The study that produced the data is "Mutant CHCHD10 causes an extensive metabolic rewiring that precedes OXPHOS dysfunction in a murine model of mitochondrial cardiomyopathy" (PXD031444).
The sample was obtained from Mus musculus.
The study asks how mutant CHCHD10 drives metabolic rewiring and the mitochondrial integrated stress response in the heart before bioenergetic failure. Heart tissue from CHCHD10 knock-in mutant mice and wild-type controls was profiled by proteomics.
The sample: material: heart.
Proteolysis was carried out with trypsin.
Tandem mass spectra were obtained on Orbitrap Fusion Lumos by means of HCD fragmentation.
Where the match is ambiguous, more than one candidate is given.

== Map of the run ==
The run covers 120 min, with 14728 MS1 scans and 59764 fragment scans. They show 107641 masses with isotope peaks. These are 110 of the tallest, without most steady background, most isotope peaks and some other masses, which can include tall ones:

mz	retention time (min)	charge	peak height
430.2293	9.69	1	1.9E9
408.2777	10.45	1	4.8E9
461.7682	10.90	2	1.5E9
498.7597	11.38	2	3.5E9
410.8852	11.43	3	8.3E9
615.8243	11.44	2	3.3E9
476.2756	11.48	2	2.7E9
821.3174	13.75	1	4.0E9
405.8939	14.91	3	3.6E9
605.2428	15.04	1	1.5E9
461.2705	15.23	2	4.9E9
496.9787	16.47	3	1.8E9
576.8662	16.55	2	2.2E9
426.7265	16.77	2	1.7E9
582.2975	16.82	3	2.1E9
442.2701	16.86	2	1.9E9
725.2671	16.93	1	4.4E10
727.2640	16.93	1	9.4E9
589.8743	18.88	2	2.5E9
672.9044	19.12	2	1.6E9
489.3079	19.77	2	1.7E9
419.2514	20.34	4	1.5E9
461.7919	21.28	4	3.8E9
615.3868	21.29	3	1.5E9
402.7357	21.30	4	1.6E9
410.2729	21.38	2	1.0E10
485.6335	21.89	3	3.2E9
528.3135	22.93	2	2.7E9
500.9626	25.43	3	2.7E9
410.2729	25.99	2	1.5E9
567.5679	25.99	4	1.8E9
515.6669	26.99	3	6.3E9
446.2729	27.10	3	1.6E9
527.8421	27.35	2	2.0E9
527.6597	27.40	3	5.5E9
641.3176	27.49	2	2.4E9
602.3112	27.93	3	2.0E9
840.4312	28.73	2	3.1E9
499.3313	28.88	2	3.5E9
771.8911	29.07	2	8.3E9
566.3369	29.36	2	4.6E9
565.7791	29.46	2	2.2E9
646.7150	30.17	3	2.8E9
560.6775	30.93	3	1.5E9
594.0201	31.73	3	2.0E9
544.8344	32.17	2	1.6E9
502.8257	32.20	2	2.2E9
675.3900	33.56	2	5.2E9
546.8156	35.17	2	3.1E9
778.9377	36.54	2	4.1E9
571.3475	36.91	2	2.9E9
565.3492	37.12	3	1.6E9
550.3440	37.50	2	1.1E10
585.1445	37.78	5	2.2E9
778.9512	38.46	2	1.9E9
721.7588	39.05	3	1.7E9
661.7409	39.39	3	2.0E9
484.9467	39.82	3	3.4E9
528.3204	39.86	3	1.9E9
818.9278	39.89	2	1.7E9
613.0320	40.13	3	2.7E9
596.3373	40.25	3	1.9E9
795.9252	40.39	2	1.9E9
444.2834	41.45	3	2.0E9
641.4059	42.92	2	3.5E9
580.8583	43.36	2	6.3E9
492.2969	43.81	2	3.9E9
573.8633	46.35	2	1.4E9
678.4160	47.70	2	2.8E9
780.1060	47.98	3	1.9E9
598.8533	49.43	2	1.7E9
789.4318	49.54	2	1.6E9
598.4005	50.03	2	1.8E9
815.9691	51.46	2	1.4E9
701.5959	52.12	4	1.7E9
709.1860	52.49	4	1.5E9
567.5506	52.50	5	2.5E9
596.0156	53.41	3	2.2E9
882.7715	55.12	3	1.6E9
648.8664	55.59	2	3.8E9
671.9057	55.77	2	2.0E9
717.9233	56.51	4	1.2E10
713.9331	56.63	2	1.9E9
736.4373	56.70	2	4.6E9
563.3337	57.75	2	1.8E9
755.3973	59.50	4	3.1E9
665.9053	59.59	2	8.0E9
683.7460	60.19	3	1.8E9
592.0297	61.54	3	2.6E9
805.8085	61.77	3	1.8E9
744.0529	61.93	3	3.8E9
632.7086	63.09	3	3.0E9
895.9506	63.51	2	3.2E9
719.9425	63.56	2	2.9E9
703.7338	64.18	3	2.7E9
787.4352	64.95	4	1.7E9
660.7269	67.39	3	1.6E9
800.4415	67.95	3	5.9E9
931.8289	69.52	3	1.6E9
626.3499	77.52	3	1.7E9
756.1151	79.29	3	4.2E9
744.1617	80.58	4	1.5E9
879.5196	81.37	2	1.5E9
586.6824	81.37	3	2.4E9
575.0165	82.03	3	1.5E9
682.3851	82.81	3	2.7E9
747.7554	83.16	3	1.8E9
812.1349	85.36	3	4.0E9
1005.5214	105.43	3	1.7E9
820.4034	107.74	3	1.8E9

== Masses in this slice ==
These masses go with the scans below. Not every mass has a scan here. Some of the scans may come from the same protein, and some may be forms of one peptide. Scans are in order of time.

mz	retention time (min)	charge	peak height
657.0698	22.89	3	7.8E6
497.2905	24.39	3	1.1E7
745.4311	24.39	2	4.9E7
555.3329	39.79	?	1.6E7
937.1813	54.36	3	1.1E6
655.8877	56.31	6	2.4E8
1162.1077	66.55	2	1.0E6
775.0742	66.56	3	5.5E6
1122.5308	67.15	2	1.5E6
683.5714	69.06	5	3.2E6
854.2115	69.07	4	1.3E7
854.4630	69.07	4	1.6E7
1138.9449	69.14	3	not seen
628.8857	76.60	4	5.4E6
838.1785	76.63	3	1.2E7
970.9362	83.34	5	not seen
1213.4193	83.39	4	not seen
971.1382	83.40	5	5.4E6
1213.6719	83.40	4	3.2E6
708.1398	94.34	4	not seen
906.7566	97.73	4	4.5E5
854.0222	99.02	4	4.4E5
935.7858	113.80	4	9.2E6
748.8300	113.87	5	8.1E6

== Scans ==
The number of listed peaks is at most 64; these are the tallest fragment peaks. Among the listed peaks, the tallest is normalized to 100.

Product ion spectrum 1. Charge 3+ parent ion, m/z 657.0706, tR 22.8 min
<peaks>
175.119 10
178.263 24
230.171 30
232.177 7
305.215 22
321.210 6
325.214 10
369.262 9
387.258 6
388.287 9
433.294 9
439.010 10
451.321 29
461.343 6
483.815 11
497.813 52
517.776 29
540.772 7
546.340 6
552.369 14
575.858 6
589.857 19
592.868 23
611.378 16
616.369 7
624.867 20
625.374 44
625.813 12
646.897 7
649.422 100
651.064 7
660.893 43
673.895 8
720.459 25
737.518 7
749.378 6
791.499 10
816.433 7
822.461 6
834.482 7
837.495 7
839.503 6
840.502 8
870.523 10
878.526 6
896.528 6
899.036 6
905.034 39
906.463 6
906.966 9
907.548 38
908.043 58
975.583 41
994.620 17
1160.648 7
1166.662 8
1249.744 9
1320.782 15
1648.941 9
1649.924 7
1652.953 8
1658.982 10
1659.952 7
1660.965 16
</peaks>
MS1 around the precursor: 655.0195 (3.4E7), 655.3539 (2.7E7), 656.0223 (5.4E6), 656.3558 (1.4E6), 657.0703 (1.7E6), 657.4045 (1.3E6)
Assigned peaks: 451.321 is y1, 552.369 is y2, 649.422 is y3, 325.214 is y3 2+, 720.459 is y4, 791.499 is y5, 878.526 is y6, 975.583 is y7, 737.518 is b1, 369.262 is b1 2+, 433.294 is b2 2+, 994.620 is b3, 497.813 is b3 2+, 546.340 is b4 2+, 589.857 is b5 2+, 1249.744 is b6, 625.374 is b6 2+, 1320.782 is b7, 660.893 is b7 2+, 616.369 is b6-H2O 2+, 651.064 is precursor-H2O 3+, 305.215 is cleaved tag
Hits:
* [TMTpro]-K[TMTpro]QEPSAAPTK[TMTpro]: 99%
From: Protein phosphatase 1 regulatory subunit 12B (Ppp1r12b, Q8BG95)

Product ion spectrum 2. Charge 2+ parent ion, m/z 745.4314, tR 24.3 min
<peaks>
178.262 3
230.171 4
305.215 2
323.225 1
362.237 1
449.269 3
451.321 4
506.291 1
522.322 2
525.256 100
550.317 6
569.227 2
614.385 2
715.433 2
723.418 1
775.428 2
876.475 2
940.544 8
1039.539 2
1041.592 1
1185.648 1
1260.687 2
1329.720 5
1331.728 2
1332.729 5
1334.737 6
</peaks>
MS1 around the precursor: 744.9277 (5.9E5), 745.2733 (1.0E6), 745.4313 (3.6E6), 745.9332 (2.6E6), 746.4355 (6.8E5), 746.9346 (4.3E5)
Assigned peaks: 451.321 is y1, 614.385 is y2, 715.433 is y3, 940.544 is y5, 1041.592 is y6, 362.237 is b1, 449.269 is b2, 550.317 is b3, 775.428 is b5, 876.475 is b6, 1039.539 is b7, 522.322 is a3, 305.215 is cleaved tag
Hits:
* [TMTpro]-GSTPQTYK[TMTpro]: 99%
From: Immunoglobulin heavy constant mu (Ighm, P01872)

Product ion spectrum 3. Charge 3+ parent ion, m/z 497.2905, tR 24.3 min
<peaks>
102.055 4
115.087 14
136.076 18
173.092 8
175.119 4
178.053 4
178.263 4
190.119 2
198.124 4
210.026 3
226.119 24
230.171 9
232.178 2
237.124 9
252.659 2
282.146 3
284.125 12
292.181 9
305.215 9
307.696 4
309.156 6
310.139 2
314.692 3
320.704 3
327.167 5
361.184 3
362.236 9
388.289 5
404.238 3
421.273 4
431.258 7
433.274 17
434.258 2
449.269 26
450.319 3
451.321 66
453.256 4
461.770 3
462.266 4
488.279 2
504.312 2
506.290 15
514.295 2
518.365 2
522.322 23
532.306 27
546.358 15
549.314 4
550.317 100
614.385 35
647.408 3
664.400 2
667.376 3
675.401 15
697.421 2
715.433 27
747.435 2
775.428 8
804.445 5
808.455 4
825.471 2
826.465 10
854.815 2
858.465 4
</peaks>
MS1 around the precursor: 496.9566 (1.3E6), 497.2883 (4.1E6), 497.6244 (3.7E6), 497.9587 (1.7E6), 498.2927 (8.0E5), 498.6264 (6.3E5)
Same neutral mass as scan 2, at another charge and at about the same time. The peaks in common include that scan's b1, b2, b3, b5, y1, y2 and y3.
Assigned peaks: 451.321 is y1, 614.385 is y2, 307.696 is y2 2+, 715.433 is y3, 362.236 is b1, 449.269 is b2, 550.317 is b3, 775.428 is b5, 697.421 is y3-H2O, 826.465 is y4-NH3, 461.770 is y5-H2O 2+, 462.266 is y5-NH3 2+, 431.258 is b2-H2O, 532.306 is b3-H2O, 858.465 is b6-H2O, 421.273 is a2, 522.322 is a3, 747.435 is a5, 198.124 is int(PQ-CO), 226.119 is int(PQ), 309.156 is int(TPQ-H2O), 327.167 is int(TPQ), 136.076 is Imm-Y, 305.215 is cleaved tag
Hits:
* [TMTpro]-GSTPQTYK[TMTpro]: 99%
From: Immunoglobulin heavy constant mu (Ighm, P01872)

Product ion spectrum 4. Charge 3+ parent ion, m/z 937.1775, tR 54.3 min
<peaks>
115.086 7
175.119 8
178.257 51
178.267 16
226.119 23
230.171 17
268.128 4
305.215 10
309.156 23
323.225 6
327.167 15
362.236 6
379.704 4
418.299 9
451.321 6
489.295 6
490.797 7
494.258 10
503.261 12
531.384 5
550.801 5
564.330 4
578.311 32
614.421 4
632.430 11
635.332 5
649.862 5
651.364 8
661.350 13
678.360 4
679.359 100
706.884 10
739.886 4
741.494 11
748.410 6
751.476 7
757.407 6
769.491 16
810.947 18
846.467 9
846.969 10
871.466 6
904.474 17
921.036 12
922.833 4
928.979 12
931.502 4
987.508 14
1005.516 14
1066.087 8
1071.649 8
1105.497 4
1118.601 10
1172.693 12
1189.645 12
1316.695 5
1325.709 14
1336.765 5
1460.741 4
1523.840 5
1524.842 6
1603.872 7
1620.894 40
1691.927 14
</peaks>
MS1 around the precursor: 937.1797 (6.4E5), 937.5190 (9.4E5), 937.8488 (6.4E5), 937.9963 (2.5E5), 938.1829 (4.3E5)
Assigned peaks: 175.119 is y1, 1071.649 is y6, 1172.693 is y7, 1523.840 is y10, 1620.894 is y11, 810.947 is y11 2+, 1691.927 is y12, 846.467 is y12 2+, 1066.087 is y16 2+, 362.236 is b1, 578.311 is b3, 679.359 is b4, 904.474 is b6, 1005.516 is b7, 1118.601 is b8, 1189.645 is b9, 1603.872 is y11-NH3, 661.350 is b4-H2O, 987.508 is b7-H2O, 651.364 is a4, 931.502 is precursor-NH3 3+, 226.119 is int(PQ), 309.156 is int(TPQ-H2O), 327.167 is int(TPQ), 305.215 is cleaved tag, 846.969 is y12 2+ iso1, 1524.842 is y10 iso1
Hits:
* [TMTpro]-GSETPQTIAPSTYTSTYLK[TMTpro]R: 99%
From: Protein phosphatase 1 regulatory subunit 12B (Ppp1r12b, Q8BG95)

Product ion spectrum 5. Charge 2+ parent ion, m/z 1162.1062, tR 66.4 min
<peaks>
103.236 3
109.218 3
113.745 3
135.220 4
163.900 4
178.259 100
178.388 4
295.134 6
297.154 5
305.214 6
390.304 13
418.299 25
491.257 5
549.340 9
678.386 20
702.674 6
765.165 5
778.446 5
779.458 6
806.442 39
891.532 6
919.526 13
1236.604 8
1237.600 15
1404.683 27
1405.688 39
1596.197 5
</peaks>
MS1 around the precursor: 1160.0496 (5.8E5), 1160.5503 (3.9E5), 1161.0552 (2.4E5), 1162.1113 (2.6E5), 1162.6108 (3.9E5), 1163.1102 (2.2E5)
Assigned peaks: 491.257 is y5, 1236.604 is y12, 1404.683 is y14, 418.299 is b1, 549.340 is b2, 678.386 is b3, 806.442 is b4, 919.526 is b5, 390.304 is a1, 778.446 is a4, 891.532 is a5, 297.154 is int(PAQ), 305.214 is cleaved tag, 1405.688 is y14 iso1
Hits:
* [TMTpro]-IMEQIPAPAQNTFSASSAR: 90%
From: Protein phosphatase 1 regulatory subunit 12B (Ppp1r12b, Q8BG95)

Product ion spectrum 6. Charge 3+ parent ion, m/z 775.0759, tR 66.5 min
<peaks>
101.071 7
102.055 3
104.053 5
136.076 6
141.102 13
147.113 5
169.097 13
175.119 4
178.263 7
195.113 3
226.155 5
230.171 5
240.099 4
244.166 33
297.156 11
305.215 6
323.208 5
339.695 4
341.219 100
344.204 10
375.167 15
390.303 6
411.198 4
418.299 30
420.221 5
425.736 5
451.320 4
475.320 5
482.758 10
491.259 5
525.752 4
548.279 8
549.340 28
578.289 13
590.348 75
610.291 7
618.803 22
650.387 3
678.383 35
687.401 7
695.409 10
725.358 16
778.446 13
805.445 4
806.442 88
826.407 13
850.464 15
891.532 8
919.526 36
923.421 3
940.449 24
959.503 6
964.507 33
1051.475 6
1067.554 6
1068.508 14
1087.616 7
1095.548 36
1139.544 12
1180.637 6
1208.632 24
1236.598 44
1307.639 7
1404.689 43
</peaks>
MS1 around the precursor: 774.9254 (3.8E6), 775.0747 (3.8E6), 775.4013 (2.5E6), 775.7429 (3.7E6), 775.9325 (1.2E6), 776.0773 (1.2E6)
The same neutral mass as scan 5, in a different charge state and at about the same time. Recurring here: that scan's b1, b2, b3, b4, b5, y5, y12 and y14.
Assigned peaks: 175.119 is y1, 420.221 is y4, 491.259 is y5, 578.289 is y6, 725.358 is y7, 826.407 is y8, 940.449 is y9, 1068.508 is y10, 1139.544 is y11, 1236.598 is y12, 618.803 is y12 2+, 1307.639 is y13, 1404.689 is y14, 418.299 is b1, 549.340 is b2, 678.383 is b3, 806.442 is b4, 919.526 is b5, 1087.616 is b7, 923.421 is y9-NH3, 1051.475 is y10-NH3, 525.752 is y10-H2O 2+, 610.291 is y12-NH3 2+, 390.303 is a1, 650.387 is a3, 778.446 is a4, 891.532 is a5, 141.102 is int(PA-CO), 169.097 is int(PA), 297.156 is int(PAQ), 411.198 is int(PAQN), 101.071 is Imm-Q, 102.055 is Imm-E, 104.053 is Imm-M, 305.215 is cleaved tag
Hits:
* [TMTpro]-IMEQIPAPAQNTFSASSAR: 99%
From: Protein phosphatase 1 regulatory subunit 12B (Ppp1r12b, Q8BG95)

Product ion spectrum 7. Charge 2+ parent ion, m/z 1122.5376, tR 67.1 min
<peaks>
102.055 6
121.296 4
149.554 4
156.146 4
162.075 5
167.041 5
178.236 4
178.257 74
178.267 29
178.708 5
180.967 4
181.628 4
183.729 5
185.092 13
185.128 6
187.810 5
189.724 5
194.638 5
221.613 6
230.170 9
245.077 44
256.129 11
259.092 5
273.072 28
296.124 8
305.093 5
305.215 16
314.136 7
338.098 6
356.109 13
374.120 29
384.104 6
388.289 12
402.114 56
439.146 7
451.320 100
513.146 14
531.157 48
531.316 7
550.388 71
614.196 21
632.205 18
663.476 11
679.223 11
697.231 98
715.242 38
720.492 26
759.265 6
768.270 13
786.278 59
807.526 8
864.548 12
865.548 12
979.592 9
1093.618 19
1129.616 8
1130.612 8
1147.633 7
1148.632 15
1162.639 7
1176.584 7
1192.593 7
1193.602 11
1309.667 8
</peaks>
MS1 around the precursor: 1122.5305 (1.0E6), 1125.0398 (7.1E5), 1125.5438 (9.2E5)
Assigned peaks: none made
Hits: unidentified

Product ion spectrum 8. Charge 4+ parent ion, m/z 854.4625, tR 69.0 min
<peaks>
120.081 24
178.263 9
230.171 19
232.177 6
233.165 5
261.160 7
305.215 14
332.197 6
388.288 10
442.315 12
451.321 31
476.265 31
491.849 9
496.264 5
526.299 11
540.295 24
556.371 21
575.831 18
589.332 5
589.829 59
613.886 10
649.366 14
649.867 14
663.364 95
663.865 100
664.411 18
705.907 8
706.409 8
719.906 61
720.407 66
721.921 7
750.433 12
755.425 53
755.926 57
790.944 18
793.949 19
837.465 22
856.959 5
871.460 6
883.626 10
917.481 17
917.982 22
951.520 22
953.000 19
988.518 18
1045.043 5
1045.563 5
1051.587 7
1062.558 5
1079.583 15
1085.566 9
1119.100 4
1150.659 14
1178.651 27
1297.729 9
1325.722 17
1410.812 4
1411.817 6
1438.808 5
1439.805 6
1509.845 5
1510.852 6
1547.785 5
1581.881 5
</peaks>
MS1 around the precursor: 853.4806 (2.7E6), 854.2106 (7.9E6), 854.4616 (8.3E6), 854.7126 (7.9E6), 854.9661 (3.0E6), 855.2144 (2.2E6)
Assigned peaks: 451.321 is y1, 883.626 is y2, 442.315 is y2 2+, 491.849 is y3 2+, 556.371 is y4 2+, 613.886 is y5 2+, 664.411 is y6 2+, 721.921 is y7 2+, 750.433 is y8 2+, 793.949 is y9 2+, 837.465 is y10 2+, 917.481 is y11 2+, 953.000 is y12 2+, 988.518 is y13 2+, 951.520 is b5, 476.265 is b5 2+, 1079.583 is b7, 540.295 is b7 2+, 1178.651 is b8, 589.829 is b8 2+, 1325.722 is b9, 663.364 is b9 2+, 1438.808 is b10, 719.906 is b10 2+, 1509.845 is b11, 755.425 is b11 2+, 790.944 is b12 2+, 496.264 is b6-NH3 2+, 1062.558 is b7-NH3, 1051.587 is a7, 1150.659 is a8, 1297.729 is a9, 1410.812 is a10, 233.165 is int(FL-CO), 261.160 is int(FL), 332.197 is int(FLA), 120.081 is Imm-F, 305.215 is cleaved tag, 663.865 is b9 2+ iso1, 720.407 is b10 2+ iso1, 755.926 is b11 2+ iso1, 917.982 is y11 2+ iso1, 1411.817 is a10 iso1, 1439.805 is b10 iso1, 1510.852 is b11 iso1
Hits:
* [TMTpro]-VRFEDGAVFLAAC[Carbamidomethyl]SSGDTDEVK[TMTpro]K[TMTpro] with an M+1 precursor: 99%
From: Protein phosphatase 1 regulatory subunit 12B (Ppp1r12b, Q8BG95)

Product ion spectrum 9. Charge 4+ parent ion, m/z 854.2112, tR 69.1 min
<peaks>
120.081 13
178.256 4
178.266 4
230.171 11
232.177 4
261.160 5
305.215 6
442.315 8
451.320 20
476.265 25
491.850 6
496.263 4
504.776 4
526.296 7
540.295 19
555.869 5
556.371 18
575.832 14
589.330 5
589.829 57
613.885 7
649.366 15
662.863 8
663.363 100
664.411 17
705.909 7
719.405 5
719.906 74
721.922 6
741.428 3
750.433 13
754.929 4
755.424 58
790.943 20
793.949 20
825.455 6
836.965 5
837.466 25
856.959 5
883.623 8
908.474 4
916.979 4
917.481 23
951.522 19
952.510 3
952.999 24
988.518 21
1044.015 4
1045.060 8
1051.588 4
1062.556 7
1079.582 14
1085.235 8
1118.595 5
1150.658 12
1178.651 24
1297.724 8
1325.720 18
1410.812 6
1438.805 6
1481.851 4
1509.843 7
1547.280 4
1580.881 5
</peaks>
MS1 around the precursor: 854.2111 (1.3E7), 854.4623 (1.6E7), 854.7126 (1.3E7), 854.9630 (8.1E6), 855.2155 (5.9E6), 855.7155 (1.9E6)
Assigned peaks: 451.320 is y1, 883.623 is y2, 442.315 is y2 2+, 491.850 is y3 2+, 556.371 is y4 2+, 613.885 is y5 2+, 664.411 is y6 2+, 721.922 is y7 2+, 750.433 is y8 2+, 793.949 is y9 2+, 837.466 is y10 2+, 917.481 is y11 2+, 952.999 is y12 2+, 988.518 is y13 2+, 1045.060 is y14 2+, 1118.595 is y15 2+, 951.522 is b5, 476.265 is b5 2+, 504.776 is b6 2+, 1079.582 is b7, 540.295 is b7 2+, 1178.651 is b8, 589.829 is b8 2+, 1325.720 is b9, 663.363 is b9 2+, 1438.805 is b10, 719.906 is b10 2+, 1509.843 is b11, 755.424 is b11 2+, 1580.881 is b12, 790.943 is b12 2+, 1044.015 is b17 2+, 1481.851 is y8-H2O, 741.428 is y8-H2O 2+, 908.474 is y11-H2O 2+, 496.263 is b6-NH3 2+, 1062.556 is b7-NH3, 1051.588 is a7, 1150.658 is a8, 1297.724 is a9, 1410.812 is a10, 261.160 is int(FL), 120.081 is Imm-F, 305.215 is cleaved tag
Hits:
* [TMTpro]-VRFEDGAVFLAAC[Carbamidomethyl]SSGDTDEVK[TMTpro]K[TMTpro]: 99%
From: Protein phosphatase 1 regulatory subunit 12B (Ppp1r12b, Q8BG95)

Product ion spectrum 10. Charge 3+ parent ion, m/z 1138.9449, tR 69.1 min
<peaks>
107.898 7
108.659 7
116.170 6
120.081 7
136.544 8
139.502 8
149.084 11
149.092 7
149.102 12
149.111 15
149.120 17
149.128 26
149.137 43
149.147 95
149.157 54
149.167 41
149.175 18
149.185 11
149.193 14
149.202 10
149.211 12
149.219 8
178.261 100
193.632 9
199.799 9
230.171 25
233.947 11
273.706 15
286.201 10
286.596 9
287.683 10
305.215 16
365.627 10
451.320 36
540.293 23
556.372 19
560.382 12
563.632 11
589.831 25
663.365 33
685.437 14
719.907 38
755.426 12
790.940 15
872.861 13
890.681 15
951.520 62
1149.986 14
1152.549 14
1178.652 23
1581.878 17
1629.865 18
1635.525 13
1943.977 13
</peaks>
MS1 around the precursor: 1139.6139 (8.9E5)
Assigned peaks: 451.320 is y1, 556.372 is y4 2+, 560.382 is b2, 951.520 is b5, 540.293 is b7 2+, 1178.652 is b8, 589.831 is b8 2+, 663.365 is b9 2+, 719.907 is b10 2+, 755.426 is b11 2+, 790.940 is b12 2+, 120.081 is Imm-F, 305.215 is cleaved tag
Hits:
* [TMTpro]-VRFEDGAVFLAAC[Carbamidomethyl]SSGDTDEVK[TMTpro]K[TMTpro] with an M+1 precursor: 90%
From: Protein phosphatase 1 regulatory subunit 12B (Ppp1r12b, Q8BG95)

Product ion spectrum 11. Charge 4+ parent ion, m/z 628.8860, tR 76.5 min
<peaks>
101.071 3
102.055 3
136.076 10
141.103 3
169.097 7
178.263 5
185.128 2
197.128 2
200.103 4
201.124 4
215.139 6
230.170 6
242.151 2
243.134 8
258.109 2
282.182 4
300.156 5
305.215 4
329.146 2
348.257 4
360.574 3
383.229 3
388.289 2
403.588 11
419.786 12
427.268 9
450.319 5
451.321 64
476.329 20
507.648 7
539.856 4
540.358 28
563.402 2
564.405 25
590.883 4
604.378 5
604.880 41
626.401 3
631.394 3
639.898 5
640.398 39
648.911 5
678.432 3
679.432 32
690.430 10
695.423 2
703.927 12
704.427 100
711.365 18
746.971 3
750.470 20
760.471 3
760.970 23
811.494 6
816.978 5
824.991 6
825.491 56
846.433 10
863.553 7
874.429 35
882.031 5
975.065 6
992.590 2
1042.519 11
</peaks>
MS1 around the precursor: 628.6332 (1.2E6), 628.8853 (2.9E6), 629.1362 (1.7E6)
Assigned peaks: 451.321 is y1, 564.405 is y2, 679.432 is y3, 750.470 is y4, 863.553 is y5, 992.590 is y6, 419.786 is b2 2+, 476.329 is b3 2+, 540.358 is b4 2+, 604.880 is b5 2+, 640.398 is b6 2+, 704.427 is b7 2+, 760.970 is b8 2+, 825.491 is b9 2+, 882.031 is b10 2+, 975.065 is b12 2+, 631.394 is b6-H2O 2+, 695.423 is b7-H2O 2+, 816.978 is b9-NH3 2+, 185.128 is int(LA), 200.103 is int(AQ), 215.139 is int(LE-CO), 242.151 is int(LQ), 243.134 is int(LE), 258.109 is int(QE), 300.156 is int(LAD), 329.146 is int(QEA), 101.071 is Imm-Q, 102.055 is Imm-E, 305.215 is cleaved tag
Hits:
* [TMTpro]-TK[TMTpro]LQEAQLELADIK[TMTpro]: 99%
From: Protein phosphatase 1 regulatory subunit 12B (Ppp1r12b, Q8BG95)

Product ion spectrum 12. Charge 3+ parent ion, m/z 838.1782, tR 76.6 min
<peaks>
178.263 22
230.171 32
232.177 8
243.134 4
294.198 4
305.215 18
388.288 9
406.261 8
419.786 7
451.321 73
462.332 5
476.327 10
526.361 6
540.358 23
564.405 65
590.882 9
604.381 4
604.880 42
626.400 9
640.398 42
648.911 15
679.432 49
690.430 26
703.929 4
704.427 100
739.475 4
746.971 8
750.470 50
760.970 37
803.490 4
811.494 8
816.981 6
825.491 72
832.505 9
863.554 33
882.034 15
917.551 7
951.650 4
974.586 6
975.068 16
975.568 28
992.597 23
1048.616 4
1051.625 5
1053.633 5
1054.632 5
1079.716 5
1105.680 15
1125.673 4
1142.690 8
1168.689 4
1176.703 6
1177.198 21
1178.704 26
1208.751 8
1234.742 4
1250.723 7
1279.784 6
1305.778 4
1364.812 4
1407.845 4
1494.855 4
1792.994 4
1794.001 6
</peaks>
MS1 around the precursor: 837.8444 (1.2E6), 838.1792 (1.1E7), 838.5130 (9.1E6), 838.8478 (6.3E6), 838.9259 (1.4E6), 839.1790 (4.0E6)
The same neutral mass as scan 11, in a different charge state and at about the same time. Recurring here: that scan's b10 2+, b12 2+, y1, y2, y3, y4, y5 and y6.
Assigned peaks: 451.321 is y1, 564.405 is y2, 679.432 is y3, 750.470 is y4, 863.554 is y5, 992.597 is y6, 1105.680 is y7, 406.261 is b1, 419.786 is b2 2+, 951.650 is b3, 476.327 is b3 2+, 1079.716 is b4, 540.358 is b4 2+, 1208.751 is b5, 604.880 is b5 2+, 1279.784 is b6, 640.398 is b6 2+, 1407.845 is b7, 704.427 is b7 2+, 760.970 is b8 2+, 825.491 is b9 2+, 882.034 is b10 2+, 917.551 is b11 2+, 975.068 is b12 2+, 974.586 is y6-H2O, 975.568 is y6-NH3, 816.981 is b9-NH3 2+, 832.505 is precursor-NH3 3+, 243.134 is int(LE), 305.215 is cleaved tag
Hits:
* [TMTpro]-TK[TMTpro]LQEAQLELADIK[TMTpro]: 99%
From: Protein phosphatase 1 regulatory subunit 12B (Ppp1r12b, Q8BG95)

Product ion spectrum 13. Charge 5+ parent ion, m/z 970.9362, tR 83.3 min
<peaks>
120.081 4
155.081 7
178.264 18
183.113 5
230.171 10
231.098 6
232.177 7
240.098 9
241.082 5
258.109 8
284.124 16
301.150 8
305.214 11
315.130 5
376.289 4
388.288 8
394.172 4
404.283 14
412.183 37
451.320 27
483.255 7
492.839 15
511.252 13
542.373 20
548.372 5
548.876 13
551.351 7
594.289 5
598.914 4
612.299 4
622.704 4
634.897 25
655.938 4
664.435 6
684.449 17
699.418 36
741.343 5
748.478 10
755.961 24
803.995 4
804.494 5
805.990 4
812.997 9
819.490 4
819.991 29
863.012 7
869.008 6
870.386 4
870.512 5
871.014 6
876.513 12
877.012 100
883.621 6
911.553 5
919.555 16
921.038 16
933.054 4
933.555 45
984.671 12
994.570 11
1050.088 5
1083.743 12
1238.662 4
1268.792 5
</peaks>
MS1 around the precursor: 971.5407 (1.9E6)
Assigned peaks: 451.320 is y1, 883.621 is y2, 984.671 is y3, 492.839 is y3 2+, 1083.743 is y4, 542.373 is y4 2+, 598.914 is y5 2+, 655.938 is y6 2+, 684.449 is y7 2+, 748.478 is y8 2+, 812.997 is y9 2+, 870.512 is y10 2+, 921.038 is y11 2+, 994.570 is y12 2+, 404.283 is b1, 551.351 is b2, 664.435 is b3, 548.876 is b4 2+, 1268.792 is b6, 634.897 is b6 2+, 699.418 is b7 2+, 755.961 is b8 2+, 819.991 is b9 2+, 877.012 is b10 2+, 933.555 is b11 2+, 803.995 is y9-H2O 2+, 1050.088 is y13-NH3 2+, 376.289 is a1, 155.081 is int(PG), 231.098 is int(TE), 240.098 is int(EQ-H2O), 258.109 is int(EQ), 284.124 is int(PGE), 315.130 is int(GEQ), 412.183 is int(PGEQ), 511.252 is int(PGEQV), 612.299 is int(PGEQVT), 120.081 is Imm-F, 305.214 is cleaved tag, 804.494 is y9-H2O 2+ iso1, 871.014 is y10 2+ iso1
Hits:
* [TMTpro]-VFLK[TMTpro]GDELQNIPGEQVTEEQFTDEQGNIVTK[TMTpro]K[TMTpro]: 99%
From: Isoform Mu7 of Ankyrin-1 (Ank1, Q02357-7)

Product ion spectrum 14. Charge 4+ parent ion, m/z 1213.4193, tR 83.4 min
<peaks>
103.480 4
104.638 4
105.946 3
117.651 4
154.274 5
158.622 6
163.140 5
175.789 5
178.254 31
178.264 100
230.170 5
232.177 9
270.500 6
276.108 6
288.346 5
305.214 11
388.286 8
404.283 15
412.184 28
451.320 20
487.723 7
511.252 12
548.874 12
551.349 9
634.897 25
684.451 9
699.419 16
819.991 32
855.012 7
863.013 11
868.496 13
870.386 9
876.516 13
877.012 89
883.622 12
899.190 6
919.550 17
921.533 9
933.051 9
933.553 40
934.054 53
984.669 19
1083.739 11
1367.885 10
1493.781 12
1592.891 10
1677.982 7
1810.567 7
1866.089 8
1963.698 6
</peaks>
Same neutral mass as scan 13, in a different charge state and at about the same time. Shared peaks include that scan's b9 2+, b10 2+, b11 2+, y1, y2, y3, y4 and y7 2+.
Assigned peaks: 451.320 is y1, 883.622 is y2, 984.669 is y3, 1083.739 is y4, 1367.885 is y7, 684.451 is y7 2+, 404.283 is b1, 551.349 is b2, 548.874 is b4 2+, 634.897 is b6 2+, 699.419 is b7 2+, 819.991 is b9 2+, 877.012 is b10 2+, 1866.089 is b11, 933.553 is b11 2+, 868.496 is b10-NH3 2+, 412.184 is int(PGEQ), 511.252 is int(PGEQV), 305.214 is cleaved tag, 934.054 is b11 2+ iso1
Hits:
* [TMTpro]-VFLK[TMTpro]GDELQNIPGEQVTEEQFTDEQGNIVTK[TMTpro]K[TMTpro]: 90%
From: Isoform Mu7 of Ankyrin-1 (Ank1, Q02357-7)

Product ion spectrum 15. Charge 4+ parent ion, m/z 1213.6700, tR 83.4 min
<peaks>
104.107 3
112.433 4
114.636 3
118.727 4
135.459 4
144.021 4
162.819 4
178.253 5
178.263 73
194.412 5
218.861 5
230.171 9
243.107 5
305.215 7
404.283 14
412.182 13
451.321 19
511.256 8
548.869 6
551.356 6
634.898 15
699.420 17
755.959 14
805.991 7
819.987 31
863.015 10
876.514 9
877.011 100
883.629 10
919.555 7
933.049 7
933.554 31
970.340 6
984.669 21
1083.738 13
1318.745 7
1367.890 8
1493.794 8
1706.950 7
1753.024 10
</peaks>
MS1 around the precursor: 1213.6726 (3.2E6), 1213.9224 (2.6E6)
Assigned peaks: 451.321 is y1, 883.629 is y2, 984.669 is y3, 1083.738 is y4, 1367.890 is y7, 404.283 is b1, 551.356 is b2, 548.869 is b4 2+, 634.898 is b6 2+, 699.420 is b7 2+, 755.959 is b8 2+, 819.987 is b9 2+, 1753.024 is b10, 877.011 is b10 2+, 933.554 is b11 2+, 243.107 is int(QN), 412.182 is int(PGEQ), 511.256 is int(PGEQV), 305.215 is cleaved tag
Hits:
* [TMTpro]-VFLK[TMTpro]GDELQNIPGEQVTEEQFTDEQGNIVTK[TMTpro]K[TMTpro] with an M+1 precursor: 30%
* [TMTpro]-VFLK[TMTpro]GDELQNIPGEQVTEEQFTDEQ[Deamidated]GNIVTK[TMTpro]K[TMTpro]: 20%
* [TMTpro]-VFLK[TMTpro]GDELQNIPGEQ[Deamidated]VTEEQFTDEQGNIVTK[TMTpro]K[TMTpro]: 20%
* [TMTpro]-VFLK[TMTpro]GDELQNIPGEQVTEEQ[Deamidated]FTDEQGNIVTK[TMTpro]K[TMTpro]: 20%
A deamidated peptide is hard to tell from a heavier isotope of the unmodified one.
From: Isoform Mu7 of Ankyrin-1 (Ank1, Q02357-7)

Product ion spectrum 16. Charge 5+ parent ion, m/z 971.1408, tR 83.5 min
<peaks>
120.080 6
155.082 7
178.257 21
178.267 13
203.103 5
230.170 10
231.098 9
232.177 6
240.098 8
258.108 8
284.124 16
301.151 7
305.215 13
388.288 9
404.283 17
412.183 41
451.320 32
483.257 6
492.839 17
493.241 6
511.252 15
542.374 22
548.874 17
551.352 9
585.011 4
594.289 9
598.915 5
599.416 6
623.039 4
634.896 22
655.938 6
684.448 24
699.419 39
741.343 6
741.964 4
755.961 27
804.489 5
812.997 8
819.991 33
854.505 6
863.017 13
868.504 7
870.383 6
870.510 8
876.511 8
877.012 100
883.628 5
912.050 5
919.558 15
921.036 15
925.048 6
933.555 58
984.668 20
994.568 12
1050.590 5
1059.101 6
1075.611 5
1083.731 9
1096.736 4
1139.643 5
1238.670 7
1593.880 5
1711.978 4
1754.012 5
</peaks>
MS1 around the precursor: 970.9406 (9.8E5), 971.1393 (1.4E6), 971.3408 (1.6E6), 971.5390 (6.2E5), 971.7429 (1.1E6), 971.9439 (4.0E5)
Assigned peaks: 451.320 is y1, 883.628 is y2, 984.668 is y3, 492.839 is y3 2+, 1083.731 is y4, 542.374 is y4 2+, 598.915 is y5 2+, 655.938 is y6 2+, 684.448 is y7 2+, 812.997 is y9 2+, 870.510 is y10 2+, 921.036 is y11 2+, 994.568 is y12 2+, 404.283 is b1, 551.352 is b2, 1096.736 is b4, 548.874 is b4 2+, 634.896 is b6 2+, 699.419 is b7 2+, 755.961 is b8 2+, 819.991 is b9 2+, 877.012 is b10 2+, 933.555 is b11 2+, 804.489 is y9-NH3 2+, 868.504 is b10-NH3 2+, 925.048 is b11-NH3 2+, 155.082 is int(PG), 203.103 is int(TE-CO), 231.098 is int(TE), 240.098 is int(EQ-H2O), 258.108 is int(EQ), 284.124 is int(PGE), 412.183 is int(PGEQ), 511.252 is int(PGEQV), 120.080 is Imm-F, 305.215 is cleaved tag, 599.416 is y5 2+ iso1
Hits:
* [TMTpro]-VFLK[TMTpro]GDELQNIPGEQVTEEQFTDEQGNIVTK[TMTpro]K[TMTpro] with an M+1 precursor: 90%
From: Isoform Mu7 of Ankyrin-1 (Ank1, Q02357-7)

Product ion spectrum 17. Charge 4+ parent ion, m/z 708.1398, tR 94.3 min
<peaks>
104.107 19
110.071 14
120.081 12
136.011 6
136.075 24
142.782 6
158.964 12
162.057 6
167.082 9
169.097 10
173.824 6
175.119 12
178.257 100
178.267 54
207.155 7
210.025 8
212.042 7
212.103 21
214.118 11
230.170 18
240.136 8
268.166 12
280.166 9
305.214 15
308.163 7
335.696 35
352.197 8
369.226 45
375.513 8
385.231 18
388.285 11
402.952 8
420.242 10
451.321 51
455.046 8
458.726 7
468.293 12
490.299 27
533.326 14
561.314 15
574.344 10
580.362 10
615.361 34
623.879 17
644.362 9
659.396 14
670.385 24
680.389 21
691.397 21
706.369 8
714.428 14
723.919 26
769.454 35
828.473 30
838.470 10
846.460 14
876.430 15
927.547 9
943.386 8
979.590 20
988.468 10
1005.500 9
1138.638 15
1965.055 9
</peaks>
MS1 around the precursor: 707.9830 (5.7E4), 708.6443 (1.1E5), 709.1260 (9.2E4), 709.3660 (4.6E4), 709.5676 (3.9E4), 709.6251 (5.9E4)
Assigned peaks: 175.119 is y1, 369.226 is y3, 468.293 is y4, 615.361 is y5, 714.428 is y6, 828.473 is y7, 927.547 is y8, 1138.638 is y10, 420.242 is b1, 533.326 is b2, 670.385 is b3, 335.696 is b3 2+, 769.454 is b4, 385.231 is b4 2+, 979.590 is b6, 490.299 is b6 2+, 574.344 is b8 2+, 623.879 is b9 2+, 659.396 is b10 2+, 723.919 is b11 2+, 846.460 is b13 2+, 352.197 is y3-NH3, 561.314 is y10-NH3 2+, 169.097 is int(PA), 212.103 is int(NP), 214.118 is int(NV), 268.166 is int(PAV), 110.071 is Imm-H, 120.081 is Imm-F, 305.214 is cleaved tag
Hits:
* [TMTpro]-DLHVPIPAVAEMNPNVNVFVPPR: 99%
From: Immunoglobulin heavy constant mu (Ighm, P01872)

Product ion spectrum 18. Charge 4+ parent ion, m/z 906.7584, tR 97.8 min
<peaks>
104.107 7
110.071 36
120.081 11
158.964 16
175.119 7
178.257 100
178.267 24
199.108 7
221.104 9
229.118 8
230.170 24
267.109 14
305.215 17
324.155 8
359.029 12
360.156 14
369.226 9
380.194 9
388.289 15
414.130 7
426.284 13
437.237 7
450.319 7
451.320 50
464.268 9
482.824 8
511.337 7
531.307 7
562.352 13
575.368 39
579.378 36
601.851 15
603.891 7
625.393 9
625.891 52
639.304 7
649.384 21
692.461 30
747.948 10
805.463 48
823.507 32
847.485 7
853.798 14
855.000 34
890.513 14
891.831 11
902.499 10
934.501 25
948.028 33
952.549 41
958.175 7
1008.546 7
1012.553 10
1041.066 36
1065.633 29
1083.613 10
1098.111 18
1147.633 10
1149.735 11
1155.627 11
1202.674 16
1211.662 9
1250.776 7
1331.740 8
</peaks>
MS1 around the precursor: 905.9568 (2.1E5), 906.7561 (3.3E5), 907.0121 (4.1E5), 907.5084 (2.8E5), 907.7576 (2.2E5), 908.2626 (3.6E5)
Assigned peaks: 451.320 is y1, 579.378 is y2, 692.461 is y3, 823.507 is y4, 952.549 is y5, 1065.633 is y6, 601.851 is y7 2+, 1331.740 is y8, 426.284 is b2 2+, 482.824 is b3 2+, 511.337 is b4 2+, 1149.735 is b5, 575.368 is b5 2+, 1250.776 is b6, 625.891 is b6 2+, 747.948 is b8 2+, 805.463 is b9 2+, 855.000 is b10 2+, 890.513 is b11 2+, 948.028 is b12 2+, 1012.553 is b13 2+, 1041.066 is b14 2+, 1211.662 is b17 2+, 853.798 is b18 3+, 934.501 is b20 3+, 562.352 is y2-NH3, 902.499 is precursor-NH3 4+, 199.108 is int(TP), 229.118 is int(VE), 267.109 is int(EH), 360.156 is int(PFD), 380.194 is int(EHL), 110.071 is Imm-H, 120.081 is Imm-F, 305.215 is cleaved tag
Hits:
* [TMTpro]-NK[TMTpro]LGQTPFDVADEGLVEHLEMLQK[TMTpro]: 99%
From: Protein phosphatase 1 regulatory subunit 12B (Ppp1r12b, Q8BG95)

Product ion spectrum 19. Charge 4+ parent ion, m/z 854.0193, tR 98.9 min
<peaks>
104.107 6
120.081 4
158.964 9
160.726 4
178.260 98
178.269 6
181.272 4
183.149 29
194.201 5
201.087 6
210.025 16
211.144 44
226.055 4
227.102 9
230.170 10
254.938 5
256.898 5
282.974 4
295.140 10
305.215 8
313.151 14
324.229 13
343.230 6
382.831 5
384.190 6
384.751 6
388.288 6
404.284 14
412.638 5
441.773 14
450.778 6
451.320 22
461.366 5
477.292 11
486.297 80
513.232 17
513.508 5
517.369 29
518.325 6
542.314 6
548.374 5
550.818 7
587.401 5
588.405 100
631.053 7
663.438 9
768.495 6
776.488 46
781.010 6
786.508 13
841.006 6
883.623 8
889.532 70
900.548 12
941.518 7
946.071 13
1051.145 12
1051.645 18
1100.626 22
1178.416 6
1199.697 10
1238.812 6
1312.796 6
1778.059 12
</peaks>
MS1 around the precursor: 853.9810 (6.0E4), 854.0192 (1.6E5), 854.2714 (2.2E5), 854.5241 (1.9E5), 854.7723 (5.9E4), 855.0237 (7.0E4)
Assigned peaks: 451.320 is y1, 883.623 is y2, 663.438 is y6 2+, 776.488 is y8 2+, 841.006 is y9 2+, 1778.059 is y10, 889.532 is y10 2+, 946.071 is y11 2+, 631.053 is y11 3+, 1051.145 is y13 2+, 404.284 is b1, 517.369 is b2, 588.405 is b3, 786.508 is b5, 900.548 is b6, 1100.626 is b8, 1199.697 is b9, 1312.796 is b10, 768.495 is b5-H2O, 183.149 is int(LP-CO), 201.087 is int(AE), 211.144 is int(LP), 227.102 is int(PE), 295.140 is int(PTN-H2O), 313.151 is int(PTN), 324.229 is int(LPI), 384.190 is int(APTN), 513.232 is int(PTNAE), 305.215 is cleaved tag, 1051.645 is y13 2+ iso1
Hits:
* [TMTpro]-VIAPTNAEVLPILPEPESLELK[TMTpro]K[TMTpro]: 99%
From: MAP kinase-activating death domain protein (Madd, Q80U28)

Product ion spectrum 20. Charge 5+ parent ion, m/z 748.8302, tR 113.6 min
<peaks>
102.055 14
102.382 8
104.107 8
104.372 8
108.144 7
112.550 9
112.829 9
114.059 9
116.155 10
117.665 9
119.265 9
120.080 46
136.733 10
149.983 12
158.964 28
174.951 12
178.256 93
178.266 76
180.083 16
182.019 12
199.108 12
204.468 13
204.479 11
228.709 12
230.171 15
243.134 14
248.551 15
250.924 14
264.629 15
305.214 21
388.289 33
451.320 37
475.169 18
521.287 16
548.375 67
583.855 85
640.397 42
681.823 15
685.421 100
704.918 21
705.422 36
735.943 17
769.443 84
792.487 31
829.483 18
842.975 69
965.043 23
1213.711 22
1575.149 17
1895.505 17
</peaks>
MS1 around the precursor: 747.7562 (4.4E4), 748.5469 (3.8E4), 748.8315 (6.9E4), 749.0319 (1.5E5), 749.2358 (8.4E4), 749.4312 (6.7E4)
Assigned peaks: 451.320 is y1, 548.375 is y2, 685.421 is y6 2+, 735.943 is y7 2+, 792.487 is y8 2+, 521.287 is b2, 583.855 is b5 2+, 640.397 is b6 2+, 704.918 is b7 2+, 769.443 is b8 2+, 842.975 is b9 2+, 199.108 is int(TP), 243.134 is int(IE), 102.055 is Imm-E, 120.080 is Imm-F, 305.214 is cleaved tag, 705.422 is b7 2+ iso1
Hits:
* [TMTpro]-TDVNK[TMTpro]IEEFLEETLTPEK[TMTpro]YPK[TMTpro]: 99%
From: Chloride intracellular channel protein 5 (Clic5, Q8BXK9)

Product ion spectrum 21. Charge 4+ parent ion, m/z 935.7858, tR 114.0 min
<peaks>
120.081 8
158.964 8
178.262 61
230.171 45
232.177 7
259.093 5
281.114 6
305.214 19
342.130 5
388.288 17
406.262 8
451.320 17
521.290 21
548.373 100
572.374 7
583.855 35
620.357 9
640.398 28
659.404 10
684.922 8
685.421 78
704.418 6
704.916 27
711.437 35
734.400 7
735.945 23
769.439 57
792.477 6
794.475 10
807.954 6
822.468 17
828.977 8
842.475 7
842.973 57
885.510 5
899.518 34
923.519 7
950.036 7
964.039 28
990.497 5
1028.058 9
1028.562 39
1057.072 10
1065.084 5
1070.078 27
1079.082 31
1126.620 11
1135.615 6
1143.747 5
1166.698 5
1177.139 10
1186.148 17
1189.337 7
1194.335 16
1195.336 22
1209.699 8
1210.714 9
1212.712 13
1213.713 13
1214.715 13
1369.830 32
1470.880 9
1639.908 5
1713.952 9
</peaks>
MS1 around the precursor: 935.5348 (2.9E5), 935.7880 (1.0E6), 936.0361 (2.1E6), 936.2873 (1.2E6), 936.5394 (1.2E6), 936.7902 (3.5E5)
Same neutral mass as scan 20, in a different charge state and at about the same time. Recurring here: that scan's b6 2+, b7 2+, b8 2+, b9 2+, y1, y2, y6 2+ and y7 2+.
Assigned peaks: 451.320 is y1, 548.373 is y2, 711.437 is y3, 1143.747 is y4, 572.374 is y4 2+, 1369.830 is y6, 685.421 is y6 2+, 1470.880 is y7, 735.945 is y7 2+, 406.262 is b1, 521.290 is b2, 620.357 is b3, 734.400 is b4, 1166.698 is b5, 583.855 is b5 2+, 640.398 is b6 2+, 704.916 is b7 2+, 769.439 is b8 2+, 842.973 is b9 2+, 899.518 is b10 2+, 964.039 is b11 2+, 1028.562 is b12 2+, 1079.082 is b13 2+, 1135.615 is b14 2+, 1186.148 is b15 2+, 1070.078 is b13-H2O 2+, 1126.620 is b14-H2O 2+, 1177.139 is b15-H2O 2+, 259.093 is int(EE), 659.404 is int(PEK[TMTpro]), 822.468 is int(PEK[TMTpro]Y), 120.081 is Imm-F, 305.214 is cleaved tag
Hits:
* [TMTpro]-TDVNK[TMTpro]IEEFLEETLTPEK[TMTpro]YPK[TMTpro]: 99%
From: Chloride intracellular channel protein 5 (Clic5, Q8BXK9)

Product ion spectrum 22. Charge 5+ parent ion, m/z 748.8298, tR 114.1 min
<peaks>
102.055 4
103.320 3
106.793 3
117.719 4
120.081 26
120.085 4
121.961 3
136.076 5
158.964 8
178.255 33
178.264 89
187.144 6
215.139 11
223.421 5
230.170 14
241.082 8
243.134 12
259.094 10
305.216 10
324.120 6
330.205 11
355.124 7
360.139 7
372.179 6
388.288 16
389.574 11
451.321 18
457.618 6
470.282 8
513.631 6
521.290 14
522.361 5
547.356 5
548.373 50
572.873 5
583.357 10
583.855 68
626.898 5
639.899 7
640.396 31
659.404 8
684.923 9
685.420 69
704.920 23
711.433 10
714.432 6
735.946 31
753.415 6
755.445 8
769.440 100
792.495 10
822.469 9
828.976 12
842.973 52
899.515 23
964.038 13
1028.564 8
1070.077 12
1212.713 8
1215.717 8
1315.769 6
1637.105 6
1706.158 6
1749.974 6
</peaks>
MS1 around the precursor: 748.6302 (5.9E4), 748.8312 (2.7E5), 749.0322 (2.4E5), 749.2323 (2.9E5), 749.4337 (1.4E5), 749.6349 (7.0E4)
Same neutral mass as scan 21, at another charge and at about the same time. The peaks in common include that scan's b10 2+, b11 2+, b12 2+, y1, y2, y3, y6 2+ and y7 2+.
Assigned peaks: 451.321 is y1, 548.373 is y2, 711.433 is y3, 685.420 is y6 2+, 735.946 is y7 2+, 521.290 is b2, 583.855 is b5 2+, 640.396 is b6 2+, 704.920 is b7 2+, 769.440 is b8 2+, 842.973 is b9 2+, 899.515 is b10 2+, 964.038 is b11 2+, 1028.564 is b12 2+, 1070.077 is b13-H2O 2+, 187.144 is int(TL-CO), 215.139 is int(TL), 241.082 is int(EE-H2O), 243.134 is int(IE), 259.094 is int(EE), 360.139 is int(EET), 372.179 is int(IEE), 547.356 is int(NK[TMTpro]), 659.404 is int(PEK[TMTpro]), 822.469 is int(PEK[TMTpro]Y), 102.055 is Imm-E, 120.081 is Imm-F, 136.076 is Imm-Y, 305.216 is cleaved tag
Hits:
* [TMTpro]-TDVNK[TMTpro]IEEFLEETLTPEK[TMTpro]YPK[TMTpro]: 99%
From: Chloride intracellular channel protein 5 (Clic5, Q8BXK9)

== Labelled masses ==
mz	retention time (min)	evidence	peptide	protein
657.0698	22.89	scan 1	[TMTpro]-K[TMTpro]QEPSAAPTK[TMTpro]	Ppp1r12b
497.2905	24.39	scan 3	[TMTpro]-GSTPQTYK[TMTpro]	Ighm
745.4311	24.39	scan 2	[TMTpro]-GSTPQTYK[TMTpro]	Ighm
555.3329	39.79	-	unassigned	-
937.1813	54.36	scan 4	[TMTpro]-GSETPQTIAPSTYTSTYLK[TMTpro]R	Ppp1r12b
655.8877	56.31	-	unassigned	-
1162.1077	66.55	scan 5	[TMTpro]-IMEQIPAPAQNTFSASSAR	Ppp1r12b
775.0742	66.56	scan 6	[TMTpro]-IMEQIPAPAQNTFSASSAR	Ppp1r12b
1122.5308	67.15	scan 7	unassigned	-
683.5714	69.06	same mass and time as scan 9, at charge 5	[TMTpro]-VRFEDGAVFLAAC[Carbamidomethyl]SSGDTDEVK[TMTpro]K[TMTpro]	Ppp1r12b
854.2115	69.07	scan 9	[TMTpro]-VRFEDGAVFLAAC[Carbamidomethyl]SSGDTDEVK[TMTpro]K[TMTpro]	Ppp1r12b
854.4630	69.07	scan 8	[TMTpro]-VRFEDGAVFLAAC[Carbamidomethyl]SSGDTDEVK[TMTpro]K[TMTpro] with an M+1 precursor	Ppp1r12b
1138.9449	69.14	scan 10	[TMTpro]-VRFEDGAVFLAAC[Carbamidomethyl]SSGDTDEVK[TMTpro]K[TMTpro] with an M+1 precursor	Ppp1r12b
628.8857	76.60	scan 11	[TMTpro]-TK[TMTpro]LQEAQLELADIK[TMTpro]	Ppp1r12b
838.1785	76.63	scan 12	[TMTpro]-TK[TMTpro]LQEAQLELADIK[TMTpro]	Ppp1r12b
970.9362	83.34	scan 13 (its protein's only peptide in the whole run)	[TMTpro]-VFLK[TMTpro]GDELQNIPGEQVTEEQFTDEQGNIVTK[TMTpro]K[TMTpro]	Ank1 (rests on one peptide)
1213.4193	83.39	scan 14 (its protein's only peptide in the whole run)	[TMTpro]-VFLK[TMTpro]GDELQNIPGEQVTEEQFTDEQGNIVTK[TMTpro]K[TMTpro]	Ank1 (rests on one peptide)
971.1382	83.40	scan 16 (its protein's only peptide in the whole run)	[TMTpro]-VFLK[TMTpro]GDELQNIPGEQVTEEQFTDEQGNIVTK[TMTpro]K[TMTpro] with an M+1 precursor	Ank1 (rests on one peptide)
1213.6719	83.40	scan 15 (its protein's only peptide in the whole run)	[TMTpro]-VFLK[TMTpro]GDELQNIPGEQVTEEQFTDEQGNIVTK[TMTpro]K[TMTpro] with an M+1 precursor (uncertain)	Ank1 (rests on one peptide)
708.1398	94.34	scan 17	[TMTpro]-DLHVPIPAVAEMNPNVNVFVPPR	Ighm
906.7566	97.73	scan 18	[TMTpro]-NK[TMTpro]LGQTPFDVADEGLVEHLEMLQK[TMTpro]	Ppp1r12b
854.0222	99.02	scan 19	[TMTpro]-VIAPTNAEVLPILPEPESLELK[TMTpro]K[TMTpro]	Madd
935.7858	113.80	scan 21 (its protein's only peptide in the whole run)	[TMTpro]-TDVNK[TMTpro]IEEFLEETLTPEK[TMTpro]YPK[TMTpro]	Clic5 (rests on one peptide)
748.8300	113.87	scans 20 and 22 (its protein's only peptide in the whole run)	[TMTpro]-TDVNK[TMTpro]IEEFLEETLTPEK[TMTpro]YPK[TMTpro]	Clic5 (rests on one peptide)

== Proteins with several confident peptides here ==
- Scans 1, 4, 5, 6, 8, 9, 10, 11, 12 and 18: 6 peptides of Protein phosphatase 1 regulatory subunit 12B (Ppp1r12b, Q8BG95). These scans cover residues 54-76, 280-303, 399-417, 536-555, 689-698 and 892-905 of its 976 residues.
- Scans 2, 3 and 17: 2 peptides of Immunoglobulin heavy constant mu (Ighm, P01872). These scans cover residues 98-120 and 171-178 of its 454 residues.